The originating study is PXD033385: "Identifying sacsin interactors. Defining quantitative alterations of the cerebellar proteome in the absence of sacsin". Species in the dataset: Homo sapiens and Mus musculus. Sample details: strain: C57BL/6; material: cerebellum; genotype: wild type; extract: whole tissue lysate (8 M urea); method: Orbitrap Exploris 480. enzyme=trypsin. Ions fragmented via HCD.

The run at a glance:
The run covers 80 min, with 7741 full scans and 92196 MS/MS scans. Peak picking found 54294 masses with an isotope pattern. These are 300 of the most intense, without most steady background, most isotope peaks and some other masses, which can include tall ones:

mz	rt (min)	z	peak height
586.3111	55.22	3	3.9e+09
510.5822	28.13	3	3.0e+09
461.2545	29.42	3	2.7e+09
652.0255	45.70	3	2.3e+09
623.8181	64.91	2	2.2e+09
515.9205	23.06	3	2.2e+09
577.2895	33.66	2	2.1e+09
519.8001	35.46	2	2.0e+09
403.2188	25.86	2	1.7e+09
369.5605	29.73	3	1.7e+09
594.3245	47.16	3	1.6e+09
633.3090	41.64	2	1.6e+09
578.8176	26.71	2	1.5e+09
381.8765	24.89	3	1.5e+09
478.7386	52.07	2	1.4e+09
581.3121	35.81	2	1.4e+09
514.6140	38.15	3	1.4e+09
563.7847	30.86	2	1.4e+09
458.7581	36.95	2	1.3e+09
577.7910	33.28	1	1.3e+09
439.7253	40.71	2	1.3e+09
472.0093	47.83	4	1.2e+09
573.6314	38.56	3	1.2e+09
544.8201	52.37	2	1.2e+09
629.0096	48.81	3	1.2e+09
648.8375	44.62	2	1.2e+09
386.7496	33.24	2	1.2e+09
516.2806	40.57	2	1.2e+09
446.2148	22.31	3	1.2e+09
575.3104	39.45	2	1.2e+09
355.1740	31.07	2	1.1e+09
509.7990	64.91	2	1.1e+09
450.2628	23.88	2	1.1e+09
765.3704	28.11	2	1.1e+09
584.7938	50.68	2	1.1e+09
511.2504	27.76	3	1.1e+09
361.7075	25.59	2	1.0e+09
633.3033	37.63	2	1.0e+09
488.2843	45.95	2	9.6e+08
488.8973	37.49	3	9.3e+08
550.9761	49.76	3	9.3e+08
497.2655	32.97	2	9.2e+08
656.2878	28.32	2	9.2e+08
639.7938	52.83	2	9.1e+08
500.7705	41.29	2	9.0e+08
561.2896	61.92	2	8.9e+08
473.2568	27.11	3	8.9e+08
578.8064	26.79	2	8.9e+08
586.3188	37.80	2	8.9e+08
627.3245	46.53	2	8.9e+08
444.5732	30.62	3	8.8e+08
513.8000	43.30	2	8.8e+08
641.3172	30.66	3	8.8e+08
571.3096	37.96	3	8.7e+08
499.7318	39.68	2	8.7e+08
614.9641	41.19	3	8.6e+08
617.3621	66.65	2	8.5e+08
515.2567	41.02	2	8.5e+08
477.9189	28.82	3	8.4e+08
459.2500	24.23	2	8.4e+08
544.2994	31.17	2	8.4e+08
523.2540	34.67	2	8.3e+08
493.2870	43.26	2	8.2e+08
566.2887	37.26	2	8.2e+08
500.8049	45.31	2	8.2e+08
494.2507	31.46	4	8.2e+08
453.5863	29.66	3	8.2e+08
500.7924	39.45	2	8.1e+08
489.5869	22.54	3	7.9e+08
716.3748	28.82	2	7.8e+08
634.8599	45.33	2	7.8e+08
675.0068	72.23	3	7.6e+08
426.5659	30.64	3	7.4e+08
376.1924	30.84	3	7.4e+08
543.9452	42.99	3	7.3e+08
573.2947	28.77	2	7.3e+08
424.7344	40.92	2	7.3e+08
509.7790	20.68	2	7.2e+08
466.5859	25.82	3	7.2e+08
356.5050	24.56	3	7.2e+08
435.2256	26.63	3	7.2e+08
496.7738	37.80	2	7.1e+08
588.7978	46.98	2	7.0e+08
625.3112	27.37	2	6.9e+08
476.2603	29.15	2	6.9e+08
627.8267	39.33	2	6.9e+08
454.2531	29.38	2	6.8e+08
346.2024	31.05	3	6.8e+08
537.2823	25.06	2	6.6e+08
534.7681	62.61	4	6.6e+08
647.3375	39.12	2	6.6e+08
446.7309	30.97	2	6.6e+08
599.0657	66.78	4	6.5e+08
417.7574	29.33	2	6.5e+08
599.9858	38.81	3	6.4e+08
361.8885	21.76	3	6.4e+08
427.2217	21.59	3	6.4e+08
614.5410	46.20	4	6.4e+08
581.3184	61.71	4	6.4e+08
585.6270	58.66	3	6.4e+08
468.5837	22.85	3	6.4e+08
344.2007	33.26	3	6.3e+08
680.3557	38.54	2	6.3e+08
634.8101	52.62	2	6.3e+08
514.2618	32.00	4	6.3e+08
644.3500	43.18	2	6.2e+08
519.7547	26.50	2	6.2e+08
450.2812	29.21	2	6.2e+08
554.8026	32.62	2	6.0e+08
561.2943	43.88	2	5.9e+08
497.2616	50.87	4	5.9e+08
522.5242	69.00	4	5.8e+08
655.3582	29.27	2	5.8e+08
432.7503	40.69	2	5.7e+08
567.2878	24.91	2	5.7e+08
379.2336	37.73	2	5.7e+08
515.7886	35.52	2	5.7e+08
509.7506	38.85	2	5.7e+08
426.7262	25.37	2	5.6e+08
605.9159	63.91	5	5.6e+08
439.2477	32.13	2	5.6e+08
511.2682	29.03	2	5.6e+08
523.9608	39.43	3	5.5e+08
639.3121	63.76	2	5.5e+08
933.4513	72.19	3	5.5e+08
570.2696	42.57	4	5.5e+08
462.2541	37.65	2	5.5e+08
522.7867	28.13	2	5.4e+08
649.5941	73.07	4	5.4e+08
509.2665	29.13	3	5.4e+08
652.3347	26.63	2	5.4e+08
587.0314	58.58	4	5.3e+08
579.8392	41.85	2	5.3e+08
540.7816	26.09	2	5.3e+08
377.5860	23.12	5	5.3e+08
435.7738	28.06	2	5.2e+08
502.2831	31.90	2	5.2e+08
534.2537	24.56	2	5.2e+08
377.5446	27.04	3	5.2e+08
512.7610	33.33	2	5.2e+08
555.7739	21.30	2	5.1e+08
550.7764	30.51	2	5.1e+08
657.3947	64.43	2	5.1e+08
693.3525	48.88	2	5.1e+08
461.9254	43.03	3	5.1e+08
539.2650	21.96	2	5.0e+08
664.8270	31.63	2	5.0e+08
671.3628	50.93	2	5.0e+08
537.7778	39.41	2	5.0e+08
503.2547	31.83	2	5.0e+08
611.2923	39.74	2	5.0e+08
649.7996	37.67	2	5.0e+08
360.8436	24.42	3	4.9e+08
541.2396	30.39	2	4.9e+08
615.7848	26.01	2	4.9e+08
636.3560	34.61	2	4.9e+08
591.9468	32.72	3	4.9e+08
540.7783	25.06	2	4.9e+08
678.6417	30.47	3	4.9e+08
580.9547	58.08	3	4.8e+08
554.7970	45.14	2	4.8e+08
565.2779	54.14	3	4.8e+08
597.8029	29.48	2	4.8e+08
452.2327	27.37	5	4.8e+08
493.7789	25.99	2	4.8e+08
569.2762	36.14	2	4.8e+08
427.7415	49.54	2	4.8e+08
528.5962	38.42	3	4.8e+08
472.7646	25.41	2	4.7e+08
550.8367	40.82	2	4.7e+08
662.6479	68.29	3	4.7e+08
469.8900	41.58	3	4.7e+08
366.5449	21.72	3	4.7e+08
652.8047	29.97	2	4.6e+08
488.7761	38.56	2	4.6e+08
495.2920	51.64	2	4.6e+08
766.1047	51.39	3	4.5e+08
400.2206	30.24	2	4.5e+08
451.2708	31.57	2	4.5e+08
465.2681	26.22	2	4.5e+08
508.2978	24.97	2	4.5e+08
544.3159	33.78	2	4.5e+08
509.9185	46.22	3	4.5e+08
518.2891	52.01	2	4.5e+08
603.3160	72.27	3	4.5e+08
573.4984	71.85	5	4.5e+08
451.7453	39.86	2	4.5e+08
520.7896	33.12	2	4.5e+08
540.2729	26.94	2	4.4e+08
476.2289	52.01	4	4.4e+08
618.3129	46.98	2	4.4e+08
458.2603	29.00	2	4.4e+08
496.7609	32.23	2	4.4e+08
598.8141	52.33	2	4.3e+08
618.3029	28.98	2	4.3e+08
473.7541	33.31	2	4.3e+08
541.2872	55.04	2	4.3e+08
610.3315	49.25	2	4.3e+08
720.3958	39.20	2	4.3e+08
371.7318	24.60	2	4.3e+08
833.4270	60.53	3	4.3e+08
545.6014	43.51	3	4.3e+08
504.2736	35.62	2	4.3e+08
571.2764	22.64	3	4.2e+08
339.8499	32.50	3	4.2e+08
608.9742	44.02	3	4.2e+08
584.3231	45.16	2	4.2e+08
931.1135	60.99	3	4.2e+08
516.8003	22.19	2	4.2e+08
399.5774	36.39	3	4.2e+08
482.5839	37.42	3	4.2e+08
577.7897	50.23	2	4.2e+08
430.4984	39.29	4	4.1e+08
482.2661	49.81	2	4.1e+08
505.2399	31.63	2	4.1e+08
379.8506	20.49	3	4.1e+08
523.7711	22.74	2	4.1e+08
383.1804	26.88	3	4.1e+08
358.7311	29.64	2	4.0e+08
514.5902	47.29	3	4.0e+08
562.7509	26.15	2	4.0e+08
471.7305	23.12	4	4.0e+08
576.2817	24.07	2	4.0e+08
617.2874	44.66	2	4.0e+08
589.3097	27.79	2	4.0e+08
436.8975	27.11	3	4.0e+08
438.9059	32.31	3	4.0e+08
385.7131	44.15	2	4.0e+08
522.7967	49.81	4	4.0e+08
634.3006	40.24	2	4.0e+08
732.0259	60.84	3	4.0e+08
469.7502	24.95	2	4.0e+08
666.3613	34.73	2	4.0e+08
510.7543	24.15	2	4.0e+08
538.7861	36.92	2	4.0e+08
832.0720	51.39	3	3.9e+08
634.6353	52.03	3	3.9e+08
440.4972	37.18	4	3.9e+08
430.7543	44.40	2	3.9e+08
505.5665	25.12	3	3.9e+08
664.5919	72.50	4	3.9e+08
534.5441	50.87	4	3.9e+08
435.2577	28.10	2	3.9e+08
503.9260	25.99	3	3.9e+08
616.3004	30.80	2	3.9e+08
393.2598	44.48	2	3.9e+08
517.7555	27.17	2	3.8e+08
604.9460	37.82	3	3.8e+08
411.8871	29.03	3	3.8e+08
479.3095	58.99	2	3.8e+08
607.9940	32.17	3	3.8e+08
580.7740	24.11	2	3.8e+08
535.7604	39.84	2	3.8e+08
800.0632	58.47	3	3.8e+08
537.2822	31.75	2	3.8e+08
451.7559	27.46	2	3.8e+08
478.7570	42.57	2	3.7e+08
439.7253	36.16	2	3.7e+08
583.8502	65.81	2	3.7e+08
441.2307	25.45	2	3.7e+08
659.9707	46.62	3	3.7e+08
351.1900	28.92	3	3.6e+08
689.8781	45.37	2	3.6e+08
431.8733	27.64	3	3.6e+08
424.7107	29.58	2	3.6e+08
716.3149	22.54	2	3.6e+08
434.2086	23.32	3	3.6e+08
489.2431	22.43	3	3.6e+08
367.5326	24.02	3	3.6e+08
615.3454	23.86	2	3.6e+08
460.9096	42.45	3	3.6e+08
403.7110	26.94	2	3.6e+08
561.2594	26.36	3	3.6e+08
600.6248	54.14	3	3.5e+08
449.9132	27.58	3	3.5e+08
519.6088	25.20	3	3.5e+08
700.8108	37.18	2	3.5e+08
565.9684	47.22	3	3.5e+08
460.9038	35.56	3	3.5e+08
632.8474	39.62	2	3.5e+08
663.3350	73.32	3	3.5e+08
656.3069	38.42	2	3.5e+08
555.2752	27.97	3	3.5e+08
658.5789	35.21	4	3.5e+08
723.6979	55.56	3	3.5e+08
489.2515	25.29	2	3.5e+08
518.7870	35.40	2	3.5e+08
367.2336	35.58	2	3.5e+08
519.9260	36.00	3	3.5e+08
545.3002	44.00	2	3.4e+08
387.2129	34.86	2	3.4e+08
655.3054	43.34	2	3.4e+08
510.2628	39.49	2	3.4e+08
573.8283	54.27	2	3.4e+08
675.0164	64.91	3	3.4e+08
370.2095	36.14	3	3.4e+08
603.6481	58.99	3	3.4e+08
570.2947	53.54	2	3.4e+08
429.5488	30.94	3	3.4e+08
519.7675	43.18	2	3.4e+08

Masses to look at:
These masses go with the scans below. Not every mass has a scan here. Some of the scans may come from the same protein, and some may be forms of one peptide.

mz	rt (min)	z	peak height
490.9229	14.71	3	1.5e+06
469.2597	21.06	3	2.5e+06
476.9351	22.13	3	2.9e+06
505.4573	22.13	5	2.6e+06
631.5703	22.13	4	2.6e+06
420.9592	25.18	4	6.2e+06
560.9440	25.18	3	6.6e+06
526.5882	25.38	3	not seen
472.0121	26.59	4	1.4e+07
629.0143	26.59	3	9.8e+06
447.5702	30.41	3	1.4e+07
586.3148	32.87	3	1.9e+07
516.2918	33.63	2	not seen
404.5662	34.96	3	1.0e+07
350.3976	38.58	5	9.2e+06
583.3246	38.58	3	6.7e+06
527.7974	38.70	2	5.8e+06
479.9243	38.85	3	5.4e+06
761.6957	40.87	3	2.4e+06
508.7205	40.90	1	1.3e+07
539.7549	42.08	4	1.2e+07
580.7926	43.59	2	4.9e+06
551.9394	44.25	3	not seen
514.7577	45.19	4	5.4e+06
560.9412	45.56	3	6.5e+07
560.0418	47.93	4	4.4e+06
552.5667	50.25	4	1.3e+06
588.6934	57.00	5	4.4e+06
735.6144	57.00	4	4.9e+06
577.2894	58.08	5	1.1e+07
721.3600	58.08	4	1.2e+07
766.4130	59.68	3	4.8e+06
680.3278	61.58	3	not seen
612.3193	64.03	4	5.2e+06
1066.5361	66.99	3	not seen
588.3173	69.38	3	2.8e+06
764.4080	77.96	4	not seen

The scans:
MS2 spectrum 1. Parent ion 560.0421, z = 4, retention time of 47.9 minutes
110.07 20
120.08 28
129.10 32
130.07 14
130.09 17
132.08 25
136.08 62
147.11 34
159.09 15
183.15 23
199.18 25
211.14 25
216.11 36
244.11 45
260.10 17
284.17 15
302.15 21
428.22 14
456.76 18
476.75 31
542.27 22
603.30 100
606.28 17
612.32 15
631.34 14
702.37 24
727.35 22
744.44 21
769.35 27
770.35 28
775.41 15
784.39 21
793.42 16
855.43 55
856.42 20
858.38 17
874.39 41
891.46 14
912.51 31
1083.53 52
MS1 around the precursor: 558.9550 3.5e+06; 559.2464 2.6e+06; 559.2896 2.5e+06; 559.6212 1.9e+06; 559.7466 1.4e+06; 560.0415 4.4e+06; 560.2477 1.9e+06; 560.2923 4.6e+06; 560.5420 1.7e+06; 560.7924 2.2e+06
Leading candidate: LAARQEDAPMIEPLVPEETK (90%)
Peak labels: 129.10 [y1-18] | 130.09 [y1-17] | 147.11 [y1] | 183.15 [internal PL-28] | 211.14 [internal PL] | 302.15 [y5(2+)] | 428.22 [b8(2+)] | 456.76 [y8(2+)] | 476.75 [b9(2+)] | 542.27 [b10(2+)] | 603.30 [y5] | 702.37 [y6] | 784.39 [b7] | 855.43 [b8] | 912.51 [y8] | 1083.53 [b10]

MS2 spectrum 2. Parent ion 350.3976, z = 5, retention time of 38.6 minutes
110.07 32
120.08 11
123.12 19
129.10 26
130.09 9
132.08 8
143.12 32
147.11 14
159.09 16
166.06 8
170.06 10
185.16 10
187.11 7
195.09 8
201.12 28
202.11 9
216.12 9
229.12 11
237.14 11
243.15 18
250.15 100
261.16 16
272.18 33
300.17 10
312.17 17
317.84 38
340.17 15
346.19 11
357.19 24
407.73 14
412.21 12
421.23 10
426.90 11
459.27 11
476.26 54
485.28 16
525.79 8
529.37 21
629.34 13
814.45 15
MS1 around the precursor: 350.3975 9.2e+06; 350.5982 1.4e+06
Leading candidate: WIGLDLVHGKPRDNK (99%)
Peak labels: 110.07 [immonium H] | 129.10 [y1-18] | 130.09 [y1-17] | 147.11 [y1] | 159.09 [immonium W] | 195.09 [internal HG] | 201.12 [internal LD-28] | 229.12 [internal LD] | 237.14 [internal VH] | 243.15 [y2-18] | 261.16 [y2] | 272.18 [a2] | 300.17 [b2] | 317.84 [y8(3+)] | 357.19 [b3] | 407.73 [y7(2+)] | 426.90 [y11(3+)] | 476.26 [y8(2+)] | 525.79 [y9(2+)] | 629.34 [y5] | 814.45 [y7]

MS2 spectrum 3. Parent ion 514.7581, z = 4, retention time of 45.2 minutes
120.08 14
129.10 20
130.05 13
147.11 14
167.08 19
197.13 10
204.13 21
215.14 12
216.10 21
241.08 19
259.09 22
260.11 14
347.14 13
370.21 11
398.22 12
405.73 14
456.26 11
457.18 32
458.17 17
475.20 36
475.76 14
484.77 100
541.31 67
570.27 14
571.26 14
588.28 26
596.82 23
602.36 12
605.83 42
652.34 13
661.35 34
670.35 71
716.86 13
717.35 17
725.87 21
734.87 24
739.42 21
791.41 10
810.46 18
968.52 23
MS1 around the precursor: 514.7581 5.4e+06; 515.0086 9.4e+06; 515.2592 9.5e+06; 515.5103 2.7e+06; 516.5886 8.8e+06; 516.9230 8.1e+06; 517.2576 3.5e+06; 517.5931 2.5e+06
Leading candidate: QMSQLEEELGTAHRELGK (99%)
Peak labels: 129.10 [y1-18] | 147.11 [y1] | 204.13 [y2] | 216.10 [internal SQ] | 241.08 [internal EE-18] | 259.09 [internal EE] | 260.11 [b2] | 347.14 [b3] | 370.21 [y6(2+)] | 405.73 [y7(2+)] | 456.26 [y8(2+)] | 457.18 [b4-18] | 458.17 [b4-17] | 475.20 [b4] | 475.76 [y9-18(2+)] | 484.77 [y9(2+)] | 541.31 [y10(2+)] | 570.27 [b5-18] | 571.26 [b5-17] | 588.28 [b5] | 596.82 [y11-18(2+)] | 602.36 [y5] | 605.83 [y11(2+)] | 661.35 [y12-18(2+)] | 670.35 [y12(2+)] | 725.87 [y13-18(2+)] | 734.87 [y13(2+)] | 739.42 [y6] | 791.41 [y14(2+)] | 810.46 [y7] | 968.52 [y9]

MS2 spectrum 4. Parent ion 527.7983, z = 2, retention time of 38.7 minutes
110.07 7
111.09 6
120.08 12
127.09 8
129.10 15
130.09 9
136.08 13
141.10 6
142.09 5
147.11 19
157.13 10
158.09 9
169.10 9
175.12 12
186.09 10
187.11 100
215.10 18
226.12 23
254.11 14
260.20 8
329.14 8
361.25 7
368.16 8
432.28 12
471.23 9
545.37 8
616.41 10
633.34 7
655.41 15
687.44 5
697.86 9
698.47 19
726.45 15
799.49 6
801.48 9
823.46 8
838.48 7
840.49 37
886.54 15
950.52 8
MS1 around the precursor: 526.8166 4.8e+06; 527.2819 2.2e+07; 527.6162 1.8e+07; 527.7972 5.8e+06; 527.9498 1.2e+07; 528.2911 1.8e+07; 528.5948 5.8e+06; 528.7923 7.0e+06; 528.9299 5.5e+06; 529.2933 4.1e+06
Leading candidate: unassigned

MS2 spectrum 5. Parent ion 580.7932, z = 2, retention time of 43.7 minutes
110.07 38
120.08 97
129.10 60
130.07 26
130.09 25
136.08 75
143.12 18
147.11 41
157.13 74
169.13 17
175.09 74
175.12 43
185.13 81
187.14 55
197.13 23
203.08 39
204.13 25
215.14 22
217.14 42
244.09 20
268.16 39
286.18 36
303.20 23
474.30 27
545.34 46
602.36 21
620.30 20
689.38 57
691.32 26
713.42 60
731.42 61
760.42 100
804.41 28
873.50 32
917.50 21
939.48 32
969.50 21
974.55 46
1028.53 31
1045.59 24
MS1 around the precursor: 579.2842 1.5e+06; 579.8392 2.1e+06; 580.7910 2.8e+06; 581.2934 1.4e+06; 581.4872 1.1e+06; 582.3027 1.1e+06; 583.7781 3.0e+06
Leading candidate: ENIINDLSDK (90%)
Peak labels: 129.10 [y1-18] | 130.09 [y1-17] | 147.11 [y1] | 244.09 [b2] | 691.32 [y6] | 804.41 [y7] | 917.50 [y8]

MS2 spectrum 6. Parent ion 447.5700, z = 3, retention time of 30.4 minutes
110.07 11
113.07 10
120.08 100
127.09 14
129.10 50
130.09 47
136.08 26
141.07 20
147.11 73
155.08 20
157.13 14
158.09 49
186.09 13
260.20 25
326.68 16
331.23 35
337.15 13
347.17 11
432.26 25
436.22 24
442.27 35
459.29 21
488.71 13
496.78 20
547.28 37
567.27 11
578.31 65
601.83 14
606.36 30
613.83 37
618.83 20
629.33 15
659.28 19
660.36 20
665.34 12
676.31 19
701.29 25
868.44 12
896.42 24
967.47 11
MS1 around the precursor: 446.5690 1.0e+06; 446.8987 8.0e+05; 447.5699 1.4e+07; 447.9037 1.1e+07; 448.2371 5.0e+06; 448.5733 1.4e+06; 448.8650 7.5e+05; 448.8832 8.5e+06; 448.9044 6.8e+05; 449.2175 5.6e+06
Leading candidate: NAYRTEFQALK (99%)
Peak labels: 120.08 [immonium F] | 129.10 [y1-18] | 130.09 [y1-17] | 136.08 [immonium Y] | 147.11 [y1] | 158.09 [a2] | 186.09 [b2] | 260.20 [y2] | 331.23 [y3] | 347.17 [internal FQA] | 442.27 [y4-17] | 459.29 [y4] | 496.78 [y8(2+)] | 578.31 [y9(2+)] | 606.36 [y5] | 613.83 [y10(2+)]

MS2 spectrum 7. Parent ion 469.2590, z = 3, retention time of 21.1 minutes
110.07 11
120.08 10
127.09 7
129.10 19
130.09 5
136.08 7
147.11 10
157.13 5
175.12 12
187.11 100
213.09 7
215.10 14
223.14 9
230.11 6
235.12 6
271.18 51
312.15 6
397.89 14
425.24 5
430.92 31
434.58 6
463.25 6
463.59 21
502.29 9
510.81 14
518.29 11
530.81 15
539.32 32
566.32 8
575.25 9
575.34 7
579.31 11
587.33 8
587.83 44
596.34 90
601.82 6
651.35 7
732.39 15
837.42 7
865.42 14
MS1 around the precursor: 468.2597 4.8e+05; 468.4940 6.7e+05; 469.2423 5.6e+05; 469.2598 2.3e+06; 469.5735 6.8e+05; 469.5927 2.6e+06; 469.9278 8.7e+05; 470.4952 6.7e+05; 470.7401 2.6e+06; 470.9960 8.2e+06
Leading candidate: DVNGPPRELRPR (90%)
Peak labels: 175.12 [y1] | 187.11 [a2] | 215.10 [b2] | 271.18 [y4(2+)] | 397.89 [y10(3+)] | 430.92 [y11(3+)] | 463.25 [prec-18(3+)] | 463.59 [prec-17(3+)] | 502.29 [y8-17(2+)] | 510.81 [y8(2+)] | 530.81 [y9-17(2+)] | 539.32 [y9(2+)] | 587.33 [y10-18(2+)] | 587.83 [y10-17(2+)] | 596.34 [y10(2+)] | 837.42 [a8] | 865.42 [b8]

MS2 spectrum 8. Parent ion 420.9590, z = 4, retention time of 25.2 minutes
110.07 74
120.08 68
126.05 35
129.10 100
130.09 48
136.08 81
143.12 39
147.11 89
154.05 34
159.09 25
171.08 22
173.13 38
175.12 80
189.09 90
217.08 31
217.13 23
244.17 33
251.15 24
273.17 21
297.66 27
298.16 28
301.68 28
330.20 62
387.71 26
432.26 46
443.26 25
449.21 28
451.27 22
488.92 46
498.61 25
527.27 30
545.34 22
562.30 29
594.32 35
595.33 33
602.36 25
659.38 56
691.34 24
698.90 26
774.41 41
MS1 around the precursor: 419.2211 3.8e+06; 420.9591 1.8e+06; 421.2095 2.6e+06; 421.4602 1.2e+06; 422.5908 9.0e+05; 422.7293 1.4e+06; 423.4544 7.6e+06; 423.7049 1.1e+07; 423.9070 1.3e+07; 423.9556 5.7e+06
Leading candidate: SEYRELEDGGLERK (99%)
Peak labels: 129.10 [y1-18] | 130.09 [y1-17] | 136.08 [immonium Y] | 147.11 [y1] | 189.09 [a2] | 217.08 [b2] | 273.17 [y4(2+)] | 301.68 [y5(2+)] | 330.20 [y6(2+)] | 387.71 [y7(2+)] | 432.26 [y3] | 449.21 [internal EYR] | 488.92 [y12(3+)] | 545.34 [y4] | 562.30 [internal YREL] | 602.36 [y5] | 659.38 [y6] | 774.41 [y7]

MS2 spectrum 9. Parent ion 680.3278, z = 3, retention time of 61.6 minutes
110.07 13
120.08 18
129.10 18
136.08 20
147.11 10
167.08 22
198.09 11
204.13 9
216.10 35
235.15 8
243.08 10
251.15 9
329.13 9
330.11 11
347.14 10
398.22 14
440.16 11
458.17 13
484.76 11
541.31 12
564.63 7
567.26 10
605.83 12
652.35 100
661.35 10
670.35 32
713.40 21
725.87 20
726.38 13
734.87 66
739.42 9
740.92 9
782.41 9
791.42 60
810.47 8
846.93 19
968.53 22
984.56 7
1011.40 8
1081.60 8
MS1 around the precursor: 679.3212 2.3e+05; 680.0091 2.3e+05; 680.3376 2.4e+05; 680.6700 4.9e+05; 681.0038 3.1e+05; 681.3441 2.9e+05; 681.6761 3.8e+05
Relative to scan 3, the neutral mass is about 17.04 Da lighter. Recurring here: that scan's y7, y9, y9(2+), y10(2+), y11(2+), y12(2+), y13(2+) and y14(2+).
Leading candidate: [Gln->pyro-Glu]-QMSQLEEELGTAHRELGK (90%)
Peak labels: 110.07 [immonium H] | 129.10 [y1-18] | 147.11 [y1] | 198.09 [internal SQ-18] | 204.13 [y2] | 216.10 [internal SQ] | 243.08 [b2] | 329.13 [internal MSQ-18] | 330.11 [b3] | 347.14 [internal MSQ] | 440.16 [b4-18] | 458.17 [b4] | 484.76 [y9(2+)] | 541.31 [y10(2+)] | 605.83 [y11(2+)] | 661.35 [y12-18(2+)] | 670.35 [y12(2+)] | 725.87 [y13-18(2+)] | 734.87 [y13(2+)] | 739.42 [y6] | 782.41 [y14-18(2+)] | 791.42 [y14(2+)] | 810.47 [y7] | 846.93 [y15-17(2+)] | 968.53 [y9] | 1081.60 [y10]

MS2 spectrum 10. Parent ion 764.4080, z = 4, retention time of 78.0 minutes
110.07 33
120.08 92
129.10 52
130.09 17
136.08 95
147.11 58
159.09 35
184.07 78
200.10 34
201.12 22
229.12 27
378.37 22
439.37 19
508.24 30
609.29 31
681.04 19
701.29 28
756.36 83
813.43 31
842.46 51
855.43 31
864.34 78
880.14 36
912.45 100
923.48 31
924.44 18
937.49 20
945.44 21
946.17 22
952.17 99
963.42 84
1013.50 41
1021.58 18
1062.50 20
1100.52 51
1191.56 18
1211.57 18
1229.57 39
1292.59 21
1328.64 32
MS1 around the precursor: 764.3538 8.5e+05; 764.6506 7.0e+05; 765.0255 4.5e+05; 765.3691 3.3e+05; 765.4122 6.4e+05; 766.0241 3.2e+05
Leading candidate: unassigned
Seems to contain ions of: WGEAGAEYVVESTGVFTTMEK (3+), giving 147.11 [y1] | 508.24 [y4] | 609.29 [y5] | 701.29 [b7] | 756.36 [y6] | 855.43 [y7] | 912.45 [y8] | 963.42 [b9] | 1013.50 [y9] | 1229.57 [y11] | 1328.64 [y12]

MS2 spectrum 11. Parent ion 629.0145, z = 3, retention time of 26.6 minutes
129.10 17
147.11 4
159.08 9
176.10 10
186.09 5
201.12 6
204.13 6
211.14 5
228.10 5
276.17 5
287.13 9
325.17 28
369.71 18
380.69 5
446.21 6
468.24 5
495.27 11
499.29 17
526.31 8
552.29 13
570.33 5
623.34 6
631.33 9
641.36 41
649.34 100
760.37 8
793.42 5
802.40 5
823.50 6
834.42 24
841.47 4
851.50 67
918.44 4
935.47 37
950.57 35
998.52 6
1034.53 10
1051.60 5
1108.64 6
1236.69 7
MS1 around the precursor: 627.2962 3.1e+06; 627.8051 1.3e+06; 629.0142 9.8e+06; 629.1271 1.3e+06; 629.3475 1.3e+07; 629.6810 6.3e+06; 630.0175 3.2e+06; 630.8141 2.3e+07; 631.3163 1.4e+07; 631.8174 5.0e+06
Leading candidate: KAGLAEAPLVTGQPGPGHGK (98%)
Peak labels: 129.10 [y1-18] | 147.11 [y1] | 159.08 [internal TG] | 186.09 [internal GQ] | 201.12 [internal VT] | 204.13 [y2] | 211.14 [internal PL] | 287.13 [internal TGQ] | 325.17 [y7(2+)] | 369.71 [b8(2+)] | 380.69 [y8-17(2+)] | 446.21 [internal PGPGH] | 468.24 [y10(2+)] | 495.27 [y5] | 526.31 [b11(2+)] | 552.29 [y6] | 623.34 [prec-17(3+)] | 641.36 [b7] | 649.34 [y7] | 760.37 [y8-17] | 823.50 [a9] | 834.42 [y9] | 851.50 [b9] | 918.44 [y10-17] | 935.47 [y10] | 950.57 [b10] | 1034.53 [y11] | 1051.60 [b11] | 1108.64 [b12] | 1236.69 [b13]

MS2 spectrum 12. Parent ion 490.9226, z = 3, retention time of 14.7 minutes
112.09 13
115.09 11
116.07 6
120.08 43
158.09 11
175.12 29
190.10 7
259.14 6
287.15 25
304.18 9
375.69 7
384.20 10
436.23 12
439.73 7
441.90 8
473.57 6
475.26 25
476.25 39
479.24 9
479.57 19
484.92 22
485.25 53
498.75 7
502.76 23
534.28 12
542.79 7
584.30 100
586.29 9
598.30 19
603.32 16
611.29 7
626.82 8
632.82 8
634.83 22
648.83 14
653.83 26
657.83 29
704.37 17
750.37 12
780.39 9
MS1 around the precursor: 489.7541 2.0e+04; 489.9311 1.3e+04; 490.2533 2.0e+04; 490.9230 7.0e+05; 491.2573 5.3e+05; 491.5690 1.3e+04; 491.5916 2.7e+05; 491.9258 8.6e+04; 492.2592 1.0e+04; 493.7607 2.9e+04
Leading candidate: FRYSGRTQAQTR (99%)
Peak labels: 112.09 [immonium R-17] | 120.08 [immonium F] | 158.09 [y1-17] | 175.12 [y1] | 259.14 [y2-17] | 287.15 [b2-17] | 304.18 [b2] | 375.69 [b6-17(2+)] | 384.20 [b6(2+)] | 441.90 [y11(3+)] | 475.26 [y4] | 484.92 [prec-18(3+)] | 485.25 [prec-17(3+)] | 498.75 [b8(2+)] | 502.76 [y9(2+)] | 534.28 [b9(2+)] | 584.30 [y10(2+)] | 586.29 [y5-17] | 598.30 [b10(2+)] | 603.32 [y5] | 611.29 [b5] | 648.83 [b11(2+)] | 653.83 [y11-17(2+)] | 704.37 [y6] | 750.37 [b6-17]

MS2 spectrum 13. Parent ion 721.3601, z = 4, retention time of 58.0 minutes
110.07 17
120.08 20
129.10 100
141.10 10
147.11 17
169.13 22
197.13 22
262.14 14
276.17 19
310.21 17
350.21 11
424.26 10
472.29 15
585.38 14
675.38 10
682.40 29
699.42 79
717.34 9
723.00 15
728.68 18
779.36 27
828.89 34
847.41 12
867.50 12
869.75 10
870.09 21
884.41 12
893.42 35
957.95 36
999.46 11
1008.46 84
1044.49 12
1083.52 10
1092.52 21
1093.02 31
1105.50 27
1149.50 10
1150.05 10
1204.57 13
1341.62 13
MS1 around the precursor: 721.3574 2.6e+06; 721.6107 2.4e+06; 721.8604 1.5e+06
Leading candidate: KFPVLNPATEEVICHVEEGDKADVDK (99%)
Peak labels: 110.07 [immonium H] | 120.08 [immonium F] | 129.10 [y1-18] | 147.11 [y1] | 169.13 [internal PV-28] | 197.13 [internal PV] | 262.14 [y2] | 276.17 [b2] | 310.21 [internal PVL] | 350.21 [b6(2+)] | 472.29 [b4] | 585.38 [b5] | 675.38 [y6] | 682.40 [b6-17] | 699.42 [b6] | 728.68 [y20(3+)] | 779.36 [y14(2+)] | 828.89 [y15(2+)] | 847.41 [y8] | 867.50 [b8] | 869.75 [y24(3+)] | 884.41 [y16-18(2+)] | 893.42 [y16(2+)] | 957.95 [y17(2+)] | 999.46 [y18-18(2+)] | 1008.46 [y18(2+)] | 1083.52 [y20-18(2+)] | 1092.52 [y20(2+)] | 1093.02 [y20(2+) M+1] | 1105.50 [y10] | 1204.57 [y11] | 1341.62 [y12]

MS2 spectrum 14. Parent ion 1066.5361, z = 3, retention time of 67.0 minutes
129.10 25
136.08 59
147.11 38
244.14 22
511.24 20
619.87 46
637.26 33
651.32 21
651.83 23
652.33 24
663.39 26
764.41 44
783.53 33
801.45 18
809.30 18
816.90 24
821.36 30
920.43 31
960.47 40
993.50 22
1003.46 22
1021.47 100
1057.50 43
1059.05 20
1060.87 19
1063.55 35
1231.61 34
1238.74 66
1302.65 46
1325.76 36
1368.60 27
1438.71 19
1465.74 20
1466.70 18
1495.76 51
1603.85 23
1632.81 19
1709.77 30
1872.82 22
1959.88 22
Leading candidate: SRPAMYDVTPIAYEDYSPDDKPLVTLIK (90%)
Peak labels: 129.10 [y1-18] | 136.08 [immonium Y] | 147.11 [y1] | 244.14 [b2] | 511.24 [b9(2+)] | 619.87 [y11(2+)] | 651.83 [b12(2+)] | 652.33 [b12(2+) M+1] | 663.39 [y12(2+)] | 783.53 [y7] | 821.36 [b7] | 920.43 [b8] | 1003.46 [b9-18] | 1021.47 [b9] | 1060.87 [prec-17(3+)] | 1231.61 [b11] | 1238.74 [y11] | 1302.65 [b12] | 1325.76 [y12] | 1465.74 [b13] | 1603.85 [y14] | 1709.77 [b15] | 1872.82 [b16] | 1959.88 [b17]

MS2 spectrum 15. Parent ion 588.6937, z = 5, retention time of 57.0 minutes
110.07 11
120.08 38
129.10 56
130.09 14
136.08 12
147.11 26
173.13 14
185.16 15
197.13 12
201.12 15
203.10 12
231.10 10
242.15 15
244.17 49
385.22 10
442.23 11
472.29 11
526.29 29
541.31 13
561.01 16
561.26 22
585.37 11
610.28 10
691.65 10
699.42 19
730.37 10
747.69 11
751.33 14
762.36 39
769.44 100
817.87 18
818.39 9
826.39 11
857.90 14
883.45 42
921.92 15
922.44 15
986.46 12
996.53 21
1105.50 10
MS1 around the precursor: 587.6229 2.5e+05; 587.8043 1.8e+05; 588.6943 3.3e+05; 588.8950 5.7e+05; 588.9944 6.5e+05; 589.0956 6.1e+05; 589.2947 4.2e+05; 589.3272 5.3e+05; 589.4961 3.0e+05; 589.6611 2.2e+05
Relative to scan 13, this peptide measures about 57.02 Da heavier. Recurring here: that scan's b4, b5, b6, y1 and y10. Moved by the same mass, divided by the ion's charge: scan 13's y16(2+) to 921.92, y17(2+) to 986.46, y20(3+) to 747.69.
Leading candidate: KFPVLNPATEEVIC[Carbamidomethyl]HVEEGDKADVDK (90%)
Peak labels: 110.07 [immonium H] | 120.08 [immonium F] | 129.10 [y1-18] | 130.09 [y1-17] | 147.11 [y1] | 472.29 [b4] | 585.37 [b5] | 691.65 [y18(3+)] | 699.42 [b6] | 747.69 [y20(3+)] | 751.33 [y13(2+)] | 921.92 [y16(2+)] | 986.46 [y17(2+)] | 1105.50 [y10]

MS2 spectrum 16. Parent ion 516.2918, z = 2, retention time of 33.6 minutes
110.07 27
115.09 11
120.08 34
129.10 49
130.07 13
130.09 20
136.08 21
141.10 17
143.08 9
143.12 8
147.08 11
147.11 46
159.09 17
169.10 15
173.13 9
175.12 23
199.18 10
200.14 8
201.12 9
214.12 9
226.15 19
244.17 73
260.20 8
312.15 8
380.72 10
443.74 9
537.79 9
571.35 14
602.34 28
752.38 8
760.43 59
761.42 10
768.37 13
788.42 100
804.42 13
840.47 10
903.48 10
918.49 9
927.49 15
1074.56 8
Leading candidate: INRFAWPK (99%)
Peak labels: 120.08 [immonium F] | 129.10 [y1-18] | 130.09 [y1-17] | 147.11 [y1] | 159.09 [immonium W] | 200.14 [a2] | 226.15 [y2-18] | 244.17 [y2] | 602.34 [b5] | 760.43 [a6] | 788.42 [b6] | 918.49 [y7]

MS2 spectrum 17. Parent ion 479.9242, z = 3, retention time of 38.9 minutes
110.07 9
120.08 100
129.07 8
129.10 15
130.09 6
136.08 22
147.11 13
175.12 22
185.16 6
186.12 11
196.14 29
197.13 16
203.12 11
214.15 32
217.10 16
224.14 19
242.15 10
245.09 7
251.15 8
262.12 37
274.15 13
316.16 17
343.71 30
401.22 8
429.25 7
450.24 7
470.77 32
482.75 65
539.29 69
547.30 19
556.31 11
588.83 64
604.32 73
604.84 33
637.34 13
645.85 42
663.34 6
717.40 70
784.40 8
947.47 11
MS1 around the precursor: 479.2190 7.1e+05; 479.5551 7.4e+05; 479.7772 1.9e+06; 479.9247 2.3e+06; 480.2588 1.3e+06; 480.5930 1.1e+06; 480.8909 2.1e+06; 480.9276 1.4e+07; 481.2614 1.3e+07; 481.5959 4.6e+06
Leading candidate: FNVLYDRQGIGR (99%)
Peak labels: 120.08 [immonium F] | 136.08 [immonium Y] | 175.12 [y1] | 245.09 [b2-17] | 262.12 [b2] | 343.71 [y6(2+)] | 401.22 [y7(2+)] | 482.75 [y8(2+)] | 539.29 [y9(2+)] | 588.83 [y10(2+)] | 637.34 [b5] | 645.85 [y11(2+)] | 784.40 [y7-17] | 947.47 [y8-17]
Another precursor seems to contribute: QIIGPFQR (2+), giving 242.15 [b2] | 450.24 [y3] | 547.30 [y4] | 604.32 [y5] | 717.40 [y6]

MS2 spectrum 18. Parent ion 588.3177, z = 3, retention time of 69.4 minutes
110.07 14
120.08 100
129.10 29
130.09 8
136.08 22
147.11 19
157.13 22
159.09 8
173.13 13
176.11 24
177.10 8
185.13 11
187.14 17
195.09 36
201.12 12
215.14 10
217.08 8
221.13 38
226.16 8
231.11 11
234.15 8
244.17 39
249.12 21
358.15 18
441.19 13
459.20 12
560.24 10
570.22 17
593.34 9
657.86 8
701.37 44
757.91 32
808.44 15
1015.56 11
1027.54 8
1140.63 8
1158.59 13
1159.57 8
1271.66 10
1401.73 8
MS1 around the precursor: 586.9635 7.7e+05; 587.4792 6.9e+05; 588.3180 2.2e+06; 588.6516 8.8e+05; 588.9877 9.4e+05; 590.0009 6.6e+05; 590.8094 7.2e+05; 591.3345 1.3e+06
Leading candidate: FTISEAVLERLEMPK (99%)
Peak labels: 120.08 [immonium F] | 129.10 [y1-18] | 130.09 [y1-17] | 147.11 [y1] | 173.13 [internal IS-28] | 187.14 [internal TI-28] | 201.12 [internal IS] | 215.14 [internal TI] | 217.08 [internal SE] | 221.13 [a2] | 226.16 [y2-18] | 231.11 [b2-18] | 244.17 [y2] | 249.12 [b2] | 593.34 [y10(2+)] | 657.86 [y11(2+)] | 701.37 [y12(2+)] | 757.91 [y13(2+)] | 808.44 [y14(2+)] | 1015.56 [y8] | 1401.73 [y12]

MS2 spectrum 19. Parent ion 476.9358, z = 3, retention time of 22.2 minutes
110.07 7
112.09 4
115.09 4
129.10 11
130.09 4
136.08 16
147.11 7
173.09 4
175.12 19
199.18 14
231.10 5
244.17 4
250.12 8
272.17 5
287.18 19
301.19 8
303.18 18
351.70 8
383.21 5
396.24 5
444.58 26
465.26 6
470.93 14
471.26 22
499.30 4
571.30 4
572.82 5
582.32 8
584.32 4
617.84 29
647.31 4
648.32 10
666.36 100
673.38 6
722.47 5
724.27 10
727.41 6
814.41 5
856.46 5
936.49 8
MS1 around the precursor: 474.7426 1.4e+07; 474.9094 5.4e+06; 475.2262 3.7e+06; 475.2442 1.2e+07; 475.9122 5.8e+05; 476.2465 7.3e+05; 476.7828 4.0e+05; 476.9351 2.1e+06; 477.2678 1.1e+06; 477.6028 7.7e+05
Leading candidate: QRTLVEEERLR (99%)
Peak labels: 112.09 [immonium R-17] | 175.12 [y1] | 287.18 [y4(2+)] | 351.70 [y5(2+)] | 470.93 [prec-18(3+)] | 471.26 [prec-17(3+)] | 499.30 [b4] | 571.30 [b9(2+)] | 572.82 [y9(2+)] | 727.41 [b6] | 814.41 [y6-17] | 856.46 [b7]

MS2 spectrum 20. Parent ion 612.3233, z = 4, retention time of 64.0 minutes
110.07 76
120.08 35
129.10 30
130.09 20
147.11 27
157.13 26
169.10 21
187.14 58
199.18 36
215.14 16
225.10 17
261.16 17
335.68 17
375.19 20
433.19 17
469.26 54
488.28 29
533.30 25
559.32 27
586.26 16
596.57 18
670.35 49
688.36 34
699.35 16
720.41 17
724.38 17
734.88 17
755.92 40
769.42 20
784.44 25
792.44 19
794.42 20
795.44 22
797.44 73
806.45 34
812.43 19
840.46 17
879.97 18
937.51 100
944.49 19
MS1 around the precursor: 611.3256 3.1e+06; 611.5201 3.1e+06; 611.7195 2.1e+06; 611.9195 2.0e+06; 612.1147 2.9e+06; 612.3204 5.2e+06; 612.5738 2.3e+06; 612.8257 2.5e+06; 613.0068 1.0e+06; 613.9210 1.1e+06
Leading candidate: LADLMERDRLLLATM[Oxidation]EALNGGK (90%)
Peak labels: 129.10 [y1-18] | 130.09 [y1-17] | 147.11 [y1] | 157.13 [a2] | 261.16 [y3] | 335.68 [y7-18(2+)] | 375.19 [y4] | 488.28 [y5] | 559.32 [y6] | 670.35 [y7-18] | 688.36 [y7] | 720.41 [b12(2+)] | 755.92 [b13(2+)] | 797.44 [b14-18(2+)] | 806.45 [b14(2+)] | 879.97 [b15(2+)] | 944.49 [b16(2+)]
Another precursor seems to contribute: LLSHC[Carbamidomethyl]LLVTLASHHPADFTPAVHASLDK (5+), giving 533.30 [y5] | 724.38 [b6] | 769.42 [y7] | 840.46 [y8] | 937.51 [y9]

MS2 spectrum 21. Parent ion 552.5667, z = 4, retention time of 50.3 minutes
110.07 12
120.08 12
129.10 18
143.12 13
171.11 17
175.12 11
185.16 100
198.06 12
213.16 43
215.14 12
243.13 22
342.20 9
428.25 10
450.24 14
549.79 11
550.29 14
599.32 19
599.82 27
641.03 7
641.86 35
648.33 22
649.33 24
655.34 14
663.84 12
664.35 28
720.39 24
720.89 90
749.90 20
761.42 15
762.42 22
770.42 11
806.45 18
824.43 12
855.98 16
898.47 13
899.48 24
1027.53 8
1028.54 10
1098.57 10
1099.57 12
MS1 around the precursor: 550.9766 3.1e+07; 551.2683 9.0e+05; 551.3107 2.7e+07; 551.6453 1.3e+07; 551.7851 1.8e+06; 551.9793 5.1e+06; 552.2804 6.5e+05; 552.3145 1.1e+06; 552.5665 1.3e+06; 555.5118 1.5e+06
Leading candidate: LGVQVVITDPEKLDQIRQR (90%)
Peak labels: 143.12 [a2] | 171.11 [b2] | 175.12 [y1] | 342.20 [y5-17(2+)] | 428.25 [y10(3+)] | 641.86 [y10(2+)] | 749.90 [y12(2+)] | 806.45 [y13(2+)] | 855.98 [y14(2+)]

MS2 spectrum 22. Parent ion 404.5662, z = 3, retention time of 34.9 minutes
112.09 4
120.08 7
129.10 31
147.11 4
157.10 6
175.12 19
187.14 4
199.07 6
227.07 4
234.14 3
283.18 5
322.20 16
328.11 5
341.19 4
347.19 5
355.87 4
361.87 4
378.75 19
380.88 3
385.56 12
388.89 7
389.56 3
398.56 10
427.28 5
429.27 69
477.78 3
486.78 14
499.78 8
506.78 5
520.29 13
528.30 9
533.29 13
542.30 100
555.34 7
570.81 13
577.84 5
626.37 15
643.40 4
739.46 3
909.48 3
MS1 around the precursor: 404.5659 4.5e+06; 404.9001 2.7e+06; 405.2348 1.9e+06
Leading candidate: GVT[Dehydrated]DTLAQIRR (80%) or GVTD[Dehydrated]TLAQIRR (10%)
Localization is not certain.
Peak labels under the best match: 112.09 [immonium R-17] | 129.10 [a2] | 157.10 [b2] | 175.12 [y1] | 199.07 [internal T[Dehydrated]D] | 322.20 [y5(2+)] | 378.75 [y6(2+)] | 385.56 [y10(3+)] | 398.56 [prec-18(3+)] | 427.28 [y3-17] | 429.27 [y7(2+)] | 477.78 [y8-18(2+)] | 486.78 [y8(2+)] | 528.30 [y9(2+)] | 555.34 [y4-17] | 577.84 [y10(2+)] | 626.37 [y5-17] | 643.40 [y5] | 739.46 [y6-17]

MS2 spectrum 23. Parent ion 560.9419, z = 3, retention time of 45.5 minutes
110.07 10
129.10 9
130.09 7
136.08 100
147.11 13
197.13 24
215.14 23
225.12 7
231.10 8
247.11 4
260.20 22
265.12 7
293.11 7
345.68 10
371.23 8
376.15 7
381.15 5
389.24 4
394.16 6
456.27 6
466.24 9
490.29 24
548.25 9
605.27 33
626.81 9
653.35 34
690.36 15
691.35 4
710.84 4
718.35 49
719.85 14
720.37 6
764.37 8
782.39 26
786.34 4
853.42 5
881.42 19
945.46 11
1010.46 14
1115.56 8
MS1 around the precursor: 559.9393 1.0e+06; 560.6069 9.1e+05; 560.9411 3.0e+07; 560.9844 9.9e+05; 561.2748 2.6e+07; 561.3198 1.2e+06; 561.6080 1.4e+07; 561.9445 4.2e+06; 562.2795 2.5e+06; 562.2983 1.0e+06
Leading candidate: ELGEHGLYEYTELK (99%)
Peak labels: 110.07 [immonium H] | 129.10 [y1-18] | 130.09 [y1-17] | 136.08 [immonium Y] | 147.11 [y1] | 215.14 [a2] | 225.12 [b2-18] | 231.10 [internal TE] | 247.11 [internal YT-18] | 260.20 [y2] | 265.12 [internal YT] | 293.11 [internal YE] | 371.23 [y3-18] | 376.15 [internal EYT-18] | 381.15 [internal GEHG] | 389.24 [y3] | 394.16 [internal EYT] | 490.29 [y4] | 548.25 [b5-18] | 605.27 [b6-18] | 626.81 [y10(2+)] | 653.35 [y5] | 710.84 [y12-18(2+)] | 718.35 [b7-18] | 719.85 [y12(2+)] | 782.39 [y6] | 881.42 [b8-18] | 945.46 [y7] | 1010.46 [b9-18] | 1115.56 [y9]

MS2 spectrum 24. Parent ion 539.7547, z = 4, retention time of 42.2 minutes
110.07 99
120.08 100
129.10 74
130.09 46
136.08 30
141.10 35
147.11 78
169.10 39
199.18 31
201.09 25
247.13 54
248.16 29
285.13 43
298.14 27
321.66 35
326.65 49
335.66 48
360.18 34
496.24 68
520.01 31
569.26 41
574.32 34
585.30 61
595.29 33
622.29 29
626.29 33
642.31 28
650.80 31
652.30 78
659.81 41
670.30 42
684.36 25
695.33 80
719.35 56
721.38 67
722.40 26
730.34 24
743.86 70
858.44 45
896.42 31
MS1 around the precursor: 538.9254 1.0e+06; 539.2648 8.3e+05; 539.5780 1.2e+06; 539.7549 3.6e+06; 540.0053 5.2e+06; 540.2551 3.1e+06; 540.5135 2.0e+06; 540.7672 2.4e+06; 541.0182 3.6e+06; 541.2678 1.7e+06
Leading candidate: SHRGMTPAEAEMHFLENAK (99%)
Peak labels: 110.07 [immonium H] | 120.08 [immonium F] | 129.10 [y1-18] | 130.09 [y1-17] | 141.10 [internal PA-28] | 147.11 [y1] | 169.10 [internal PA] | 201.09 [internal AE] | 285.13 [b5(2+)] | 298.14 [internal PAE] | 326.65 [b6-18(2+)] | 335.66 [b6(2+)] | 496.24 [y13(3+)] | 569.26 [b5] | 574.32 [y5] | 595.29 [y10(2+)] | 642.31 [a6] | 650.80 [y11-18(2+)] | 652.30 [b6-18] | 659.81 [y11(2+)] | 670.30 [b6] | 695.33 [y12(2+)] | 721.38 [y6] | 743.86 [y13(2+)] | 858.44 [y7]

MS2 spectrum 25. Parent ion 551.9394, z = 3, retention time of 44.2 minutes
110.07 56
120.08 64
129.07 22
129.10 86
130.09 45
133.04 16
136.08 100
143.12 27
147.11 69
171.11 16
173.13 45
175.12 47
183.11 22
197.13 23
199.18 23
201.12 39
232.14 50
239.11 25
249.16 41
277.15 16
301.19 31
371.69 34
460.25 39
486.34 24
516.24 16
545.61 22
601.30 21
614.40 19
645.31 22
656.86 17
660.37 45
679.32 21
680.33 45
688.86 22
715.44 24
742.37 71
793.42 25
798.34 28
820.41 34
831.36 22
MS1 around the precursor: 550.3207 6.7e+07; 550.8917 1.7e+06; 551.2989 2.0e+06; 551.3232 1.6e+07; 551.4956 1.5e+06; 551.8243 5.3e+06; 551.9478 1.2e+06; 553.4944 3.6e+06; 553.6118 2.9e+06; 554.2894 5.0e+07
Leading candidate: VTATGFQQC[Carbamidomethyl]SLIDGR isolated at M+1 (90%)
Peak labels: 120.08 [immonium F] | 133.04 [immonium C(cam)] | 173.13 [a2] | 175.12 [y1] | 183.11 [b2-18] | 201.12 [b2] | 232.14 [y2] | 460.25 [y4] | 660.37 [y6]

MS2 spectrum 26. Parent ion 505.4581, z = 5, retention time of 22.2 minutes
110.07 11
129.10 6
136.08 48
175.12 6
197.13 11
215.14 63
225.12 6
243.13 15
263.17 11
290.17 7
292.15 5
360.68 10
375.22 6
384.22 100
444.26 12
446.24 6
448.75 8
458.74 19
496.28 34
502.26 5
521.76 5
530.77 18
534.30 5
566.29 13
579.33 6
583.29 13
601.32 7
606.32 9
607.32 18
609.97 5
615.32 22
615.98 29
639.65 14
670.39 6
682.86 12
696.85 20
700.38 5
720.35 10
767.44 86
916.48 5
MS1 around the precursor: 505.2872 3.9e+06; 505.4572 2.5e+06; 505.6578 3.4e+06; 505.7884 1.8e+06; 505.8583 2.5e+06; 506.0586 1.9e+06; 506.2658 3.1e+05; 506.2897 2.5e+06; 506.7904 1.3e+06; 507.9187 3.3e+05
Leading candidate: SRLSYAGGRPPSYAGSPVHHAAER (99%)
Peak labels: 110.07 [immonium H] | 136.08 [immonium Y] | 175.12 [y1] | 197.13 [internal PV] | 292.15 [y5(2+)] | 360.68 [y6(2+)] | 444.26 [b4] | 446.24 [y4] | 458.74 [y8(2+)] | 502.26 [y9(2+)] | 521.76 [y10-18(2+)] | 530.77 [y10(2+)] | 566.29 [y11(2+)] | 579.33 [a5] | 606.32 [b12-18(2+)] | 607.32 [b5] | 615.32 [b12(2+)] | 615.98 [y18(3+)] | 639.65 [y19(3+)] | 696.85 [b13(2+)] | 720.35 [y6] | 916.48 [y8]

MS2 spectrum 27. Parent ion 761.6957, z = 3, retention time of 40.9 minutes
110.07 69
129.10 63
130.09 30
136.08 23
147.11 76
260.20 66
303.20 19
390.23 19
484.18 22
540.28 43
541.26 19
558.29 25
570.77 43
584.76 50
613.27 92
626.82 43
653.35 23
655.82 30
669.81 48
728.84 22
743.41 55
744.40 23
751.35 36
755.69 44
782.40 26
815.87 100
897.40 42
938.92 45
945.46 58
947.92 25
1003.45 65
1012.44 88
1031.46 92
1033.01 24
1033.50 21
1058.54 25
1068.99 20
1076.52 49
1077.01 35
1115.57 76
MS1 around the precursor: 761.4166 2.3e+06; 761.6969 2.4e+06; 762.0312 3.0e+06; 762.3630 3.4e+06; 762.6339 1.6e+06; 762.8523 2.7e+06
Compared with scan 23, the neutral mass is about 602.26 Da heavier. Shared peaks include that scan's y1, y2, y5, y6, y7, y9 and y10(2+).
Leading candidate: MSGNGRELGEHGLYEYTELK (99%)
Peak labels: 110.07 [immonium H] | 129.10 [y1-18] | 130.09 [y1-17] | 136.08 [immonium Y] | 147.11 [y1] | 260.20 [y2] | 558.29 [y9(2+)] | 584.76 [b11(2+)] | 613.27 [b12(2+)] | 626.82 [y10(2+)] | 653.35 [y5] | 669.81 [b13(2+)] | 751.35 [b14(2+)] | 755.69 [prec-18(3+)] | 782.40 [y6] | 815.87 [b15(2+)] | 897.40 [b16(2+)] | 938.92 [b17-18(2+)] | 945.46 [y7] | 947.92 [b17(2+)] | 1003.45 [b18-18(2+)] | 1012.44 [b18(2+)] | 1031.46 [b10] | 1033.01 [y18(2+)] | 1058.54 [y8] | 1068.99 [b19(2+)] | 1076.52 [y19(2+)] | 1115.57 [y9]

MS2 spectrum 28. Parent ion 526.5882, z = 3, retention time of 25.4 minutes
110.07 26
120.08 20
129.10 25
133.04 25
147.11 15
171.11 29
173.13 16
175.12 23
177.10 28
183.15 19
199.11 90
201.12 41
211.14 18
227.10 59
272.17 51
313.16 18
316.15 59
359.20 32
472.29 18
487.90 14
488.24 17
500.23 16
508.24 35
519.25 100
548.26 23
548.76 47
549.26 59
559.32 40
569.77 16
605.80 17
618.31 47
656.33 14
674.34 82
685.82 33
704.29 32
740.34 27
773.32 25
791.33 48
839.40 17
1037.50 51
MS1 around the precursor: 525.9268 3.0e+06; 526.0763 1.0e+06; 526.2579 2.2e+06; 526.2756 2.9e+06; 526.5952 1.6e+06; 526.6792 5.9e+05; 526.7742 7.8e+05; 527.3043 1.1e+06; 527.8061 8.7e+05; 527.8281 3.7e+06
Leading candidate: SNRGSSDSLDSLSPR (99%)
Peak labels: 175.12 [y1] | 272.17 [y2] | 316.15 [internal DSL] | 359.20 [y3] | 472.29 [y4] | 559.32 [y5] | 656.33 [y6-18] | 674.34 [y6] | 704.29 [b7] | 773.32 [b8-18] | 791.33 [b8]

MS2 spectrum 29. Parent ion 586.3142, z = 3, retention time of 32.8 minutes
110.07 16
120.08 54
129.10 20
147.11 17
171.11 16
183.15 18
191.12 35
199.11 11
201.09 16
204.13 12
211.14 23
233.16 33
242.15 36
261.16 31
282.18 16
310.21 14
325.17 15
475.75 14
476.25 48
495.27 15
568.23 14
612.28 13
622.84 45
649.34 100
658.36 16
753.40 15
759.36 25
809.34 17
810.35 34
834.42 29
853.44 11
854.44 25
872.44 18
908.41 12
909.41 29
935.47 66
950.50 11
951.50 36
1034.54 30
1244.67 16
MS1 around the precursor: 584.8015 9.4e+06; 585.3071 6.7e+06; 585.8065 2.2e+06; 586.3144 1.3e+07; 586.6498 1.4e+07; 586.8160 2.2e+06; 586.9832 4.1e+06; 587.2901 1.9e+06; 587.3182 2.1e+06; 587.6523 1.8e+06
Compared with scan 11, the neutral mass is about 128.10 Da lighter. The peaks in common include scan 11's y1, y2, y5, y7, y7(2+), y9, y10 and y11.
Leading candidate: AGLAEAPLVTGQPGPGHGK (99%)
Peak labels: 110.07 [immonium H] | 129.10 [y1-18] | 147.11 [y1] | 171.11 [internal GL] | 183.15 [internal PL-28] | 201.09 [internal AE] | 204.13 [y2] | 211.14 [internal PL] | 242.15 [b3] | 282.18 [internal APL] | 310.21 [internal PLV] | 325.17 [y7(2+)] | 495.27 [y5] | 622.84 [y13(2+)] | 649.34 [y7] | 658.36 [y14(2+)] | 834.42 [y9] | 935.47 [y10] | 1034.54 [y11] | 1244.67 [y13]

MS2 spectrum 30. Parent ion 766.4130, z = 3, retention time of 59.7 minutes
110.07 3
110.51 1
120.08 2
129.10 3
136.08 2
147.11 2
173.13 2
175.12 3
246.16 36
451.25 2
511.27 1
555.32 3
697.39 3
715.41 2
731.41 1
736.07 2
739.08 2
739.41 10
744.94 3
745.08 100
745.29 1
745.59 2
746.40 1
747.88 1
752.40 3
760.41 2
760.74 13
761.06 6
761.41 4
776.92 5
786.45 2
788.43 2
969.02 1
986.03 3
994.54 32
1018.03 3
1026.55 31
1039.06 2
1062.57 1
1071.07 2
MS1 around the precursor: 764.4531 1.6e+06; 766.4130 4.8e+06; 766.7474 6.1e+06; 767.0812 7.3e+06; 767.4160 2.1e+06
Leading candidate: RLFNVDRHVGM[Oxidation]AVAGLLADAR (90%)
Peak labels: 110.07 [immonium H] | 120.08 [immonium F] | 175.12 [y1] | 246.16 [y2] | 451.25 [b7(2+)] | 511.27 [b8-17(2+)] | 697.39 [y7-18] | 715.41 [y7] | 745.08 [prec-64(3+)] | 747.88 [b13-17(2+)] | 760.41 [prec-18(3+)] | 760.74 [prec-17(3+)] | 776.92 [y15(2+)] | 786.45 [y8] | 969.02 [b18(2+)] | 1018.03 [b19-17(2+)] | 1026.55 [b19(2+)] | 1039.06 [y20-64(2+)] | 1062.57 [y20-17(2+)] | 1071.07 [y20(2+)]

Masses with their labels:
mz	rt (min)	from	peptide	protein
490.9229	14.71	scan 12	FRYSGRTQAQTR	Epb41l3 (or a close relative)
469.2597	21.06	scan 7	DVNGPPRELRPR	Nherf2
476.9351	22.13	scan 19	QRTLVEEERLR	Srcin1
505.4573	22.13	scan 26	SRLSYAGGRPPSYAGSPVHHAAER	Srcin1
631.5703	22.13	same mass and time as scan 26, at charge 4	SRLSYAGGRPPSYAGSPVHHAAER	Srcin1
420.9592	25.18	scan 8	SEYRELEDGGLERK	Ephx1
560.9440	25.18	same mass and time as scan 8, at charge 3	SEYRELEDGGLERK	Ephx1
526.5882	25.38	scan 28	SNRGSSDSLDSLSPR	Ppp1r9a
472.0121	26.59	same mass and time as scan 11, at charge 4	KAGLAEAPLVTGQPGPGHGK	Pip5k1c
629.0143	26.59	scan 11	KAGLAEAPLVTGQPGPGHGK	Pip5k1c
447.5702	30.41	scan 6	NAYRTEFQALK	Ppp1r9a
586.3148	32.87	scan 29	AGLAEAPLVTGQPGPGHGK	Pip5k1c
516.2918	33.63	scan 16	INRFAWPK	Epb41l3 (or a close relative)
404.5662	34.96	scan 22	GVT[Dehydrated]DTLAQIRR (site uncertain)	Srcin1
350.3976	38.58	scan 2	WIGLDLVHGKPRDNK	Tcp1
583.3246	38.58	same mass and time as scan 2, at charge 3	WIGLDLVHGKPRDNK	Tcp1
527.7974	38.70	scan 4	unknown	-
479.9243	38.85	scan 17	FNVLYDRQGIGR	Cops6
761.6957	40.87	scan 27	MSGNGRELGEHGLYEYTELK	Aldh1a1 (or a close relative)
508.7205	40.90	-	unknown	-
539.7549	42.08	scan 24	SHRGMTPAEAEMHFLENAK	Epb41l3
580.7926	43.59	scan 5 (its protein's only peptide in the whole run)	ENIINDLSDK	Rb1cc1 (rests on one peptide)
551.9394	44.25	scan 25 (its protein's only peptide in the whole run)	VTATGFQQC[Carbamidomethyl]SLIDGR isolated at M+1	Dner (rests on one peptide)
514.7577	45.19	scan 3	QMSQLEEELGTAHRELGK	Ppfia3
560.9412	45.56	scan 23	ELGEHGLYEYTELK	Aldh1a1 (or a close relative)
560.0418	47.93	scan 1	LAARQEDAPMIEPLVPEETK	Epb41l3
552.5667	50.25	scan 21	LGVQVVITDPEKLDQIRQR	Tcp1
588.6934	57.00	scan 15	KFPVLNPATEEVIC[Carbamidomethyl]HVEEGDKADVDK	Aldh1a1 (or a close relative)
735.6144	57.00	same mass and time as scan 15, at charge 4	KFPVLNPATEEVIC[Carbamidomethyl]HVEEGDKADVDK	Aldh1a1 (or a close relative)
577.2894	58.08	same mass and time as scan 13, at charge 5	KFPVLNPATEEVICHVEEGDKADVDK	Aldh1a1 (or a close relative)
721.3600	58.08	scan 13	KFPVLNPATEEVICHVEEGDKADVDK	Aldh1a1 (or a close relative)
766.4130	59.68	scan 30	RLFNVDRHVGM[Oxidation]AVAGLLADAR	Psma3
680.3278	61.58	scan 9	[Gln->pyro-Glu]-QMSQLEEELGTAHRELGK	Ppfia3
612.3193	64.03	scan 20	LADLMERDRLLLATM[Oxidation]EALNGGK	Aldh1a1
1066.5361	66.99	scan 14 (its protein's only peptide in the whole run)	SRPAMYDVTPIAYEDYSPDDKPLVTLIK	Dner (rests on one peptide)
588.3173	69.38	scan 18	FTISEAVLERLEMPK	Limch1
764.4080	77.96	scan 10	unknown	-

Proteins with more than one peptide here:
- Scans 1, 12, 16 and 24: 4 peptides of Band 4.1-like protein 3 (Epb41l3, Q9WV92). These scans cover residues 281-299, 337-344, 414-425 and 605-624 of its 929 residues. 2 of the peptides could also come from a close relative.
- Scans 2 and 21: 2 peptides of T-complex protein 1 subunit alpha (Tcp1, P11983). These scans cover residues 248-266 and 485-499 of its 556 residues.
- Scans 6 and 28: 2 peptides of Neurabin-1 (Ppp1r9a, H3BJD6). These scans cover residues 21-31 and 180-194 of its 1292 residues.
- Scans 11 and 29: 2 peptides of Phosphatidylinositol 4-phosphate 5-kinase type-1 gamma (Pip5k1c, O70161). These scans cover residues 37-56 of its 661 residues.
- Scans 13, 15, 20, 23 and 27: 4 peptides of Aldehyde dehydrogenase 1A1 (Aldh1a1, P24549). These scans cover residues 37-62, 92-113 and 471-490 of its 501 residues. 3 of the peptides could also come from a close relative.
- Scans 14 and 25: 2 peptides of Delta and Notch-like epidermal growth factor-related receptor (Dner, Q8JZM4). These scans cover residues 242-256 and 706-733 of its 737 residues.
- Scans 19, 22 and 26: 3 peptides of SRC kinase signaling inhibitor 1 (Srcin1, Q9QWI6). These scans cover residues 396-419, 778-788 and 884-894 of its 1250 residues.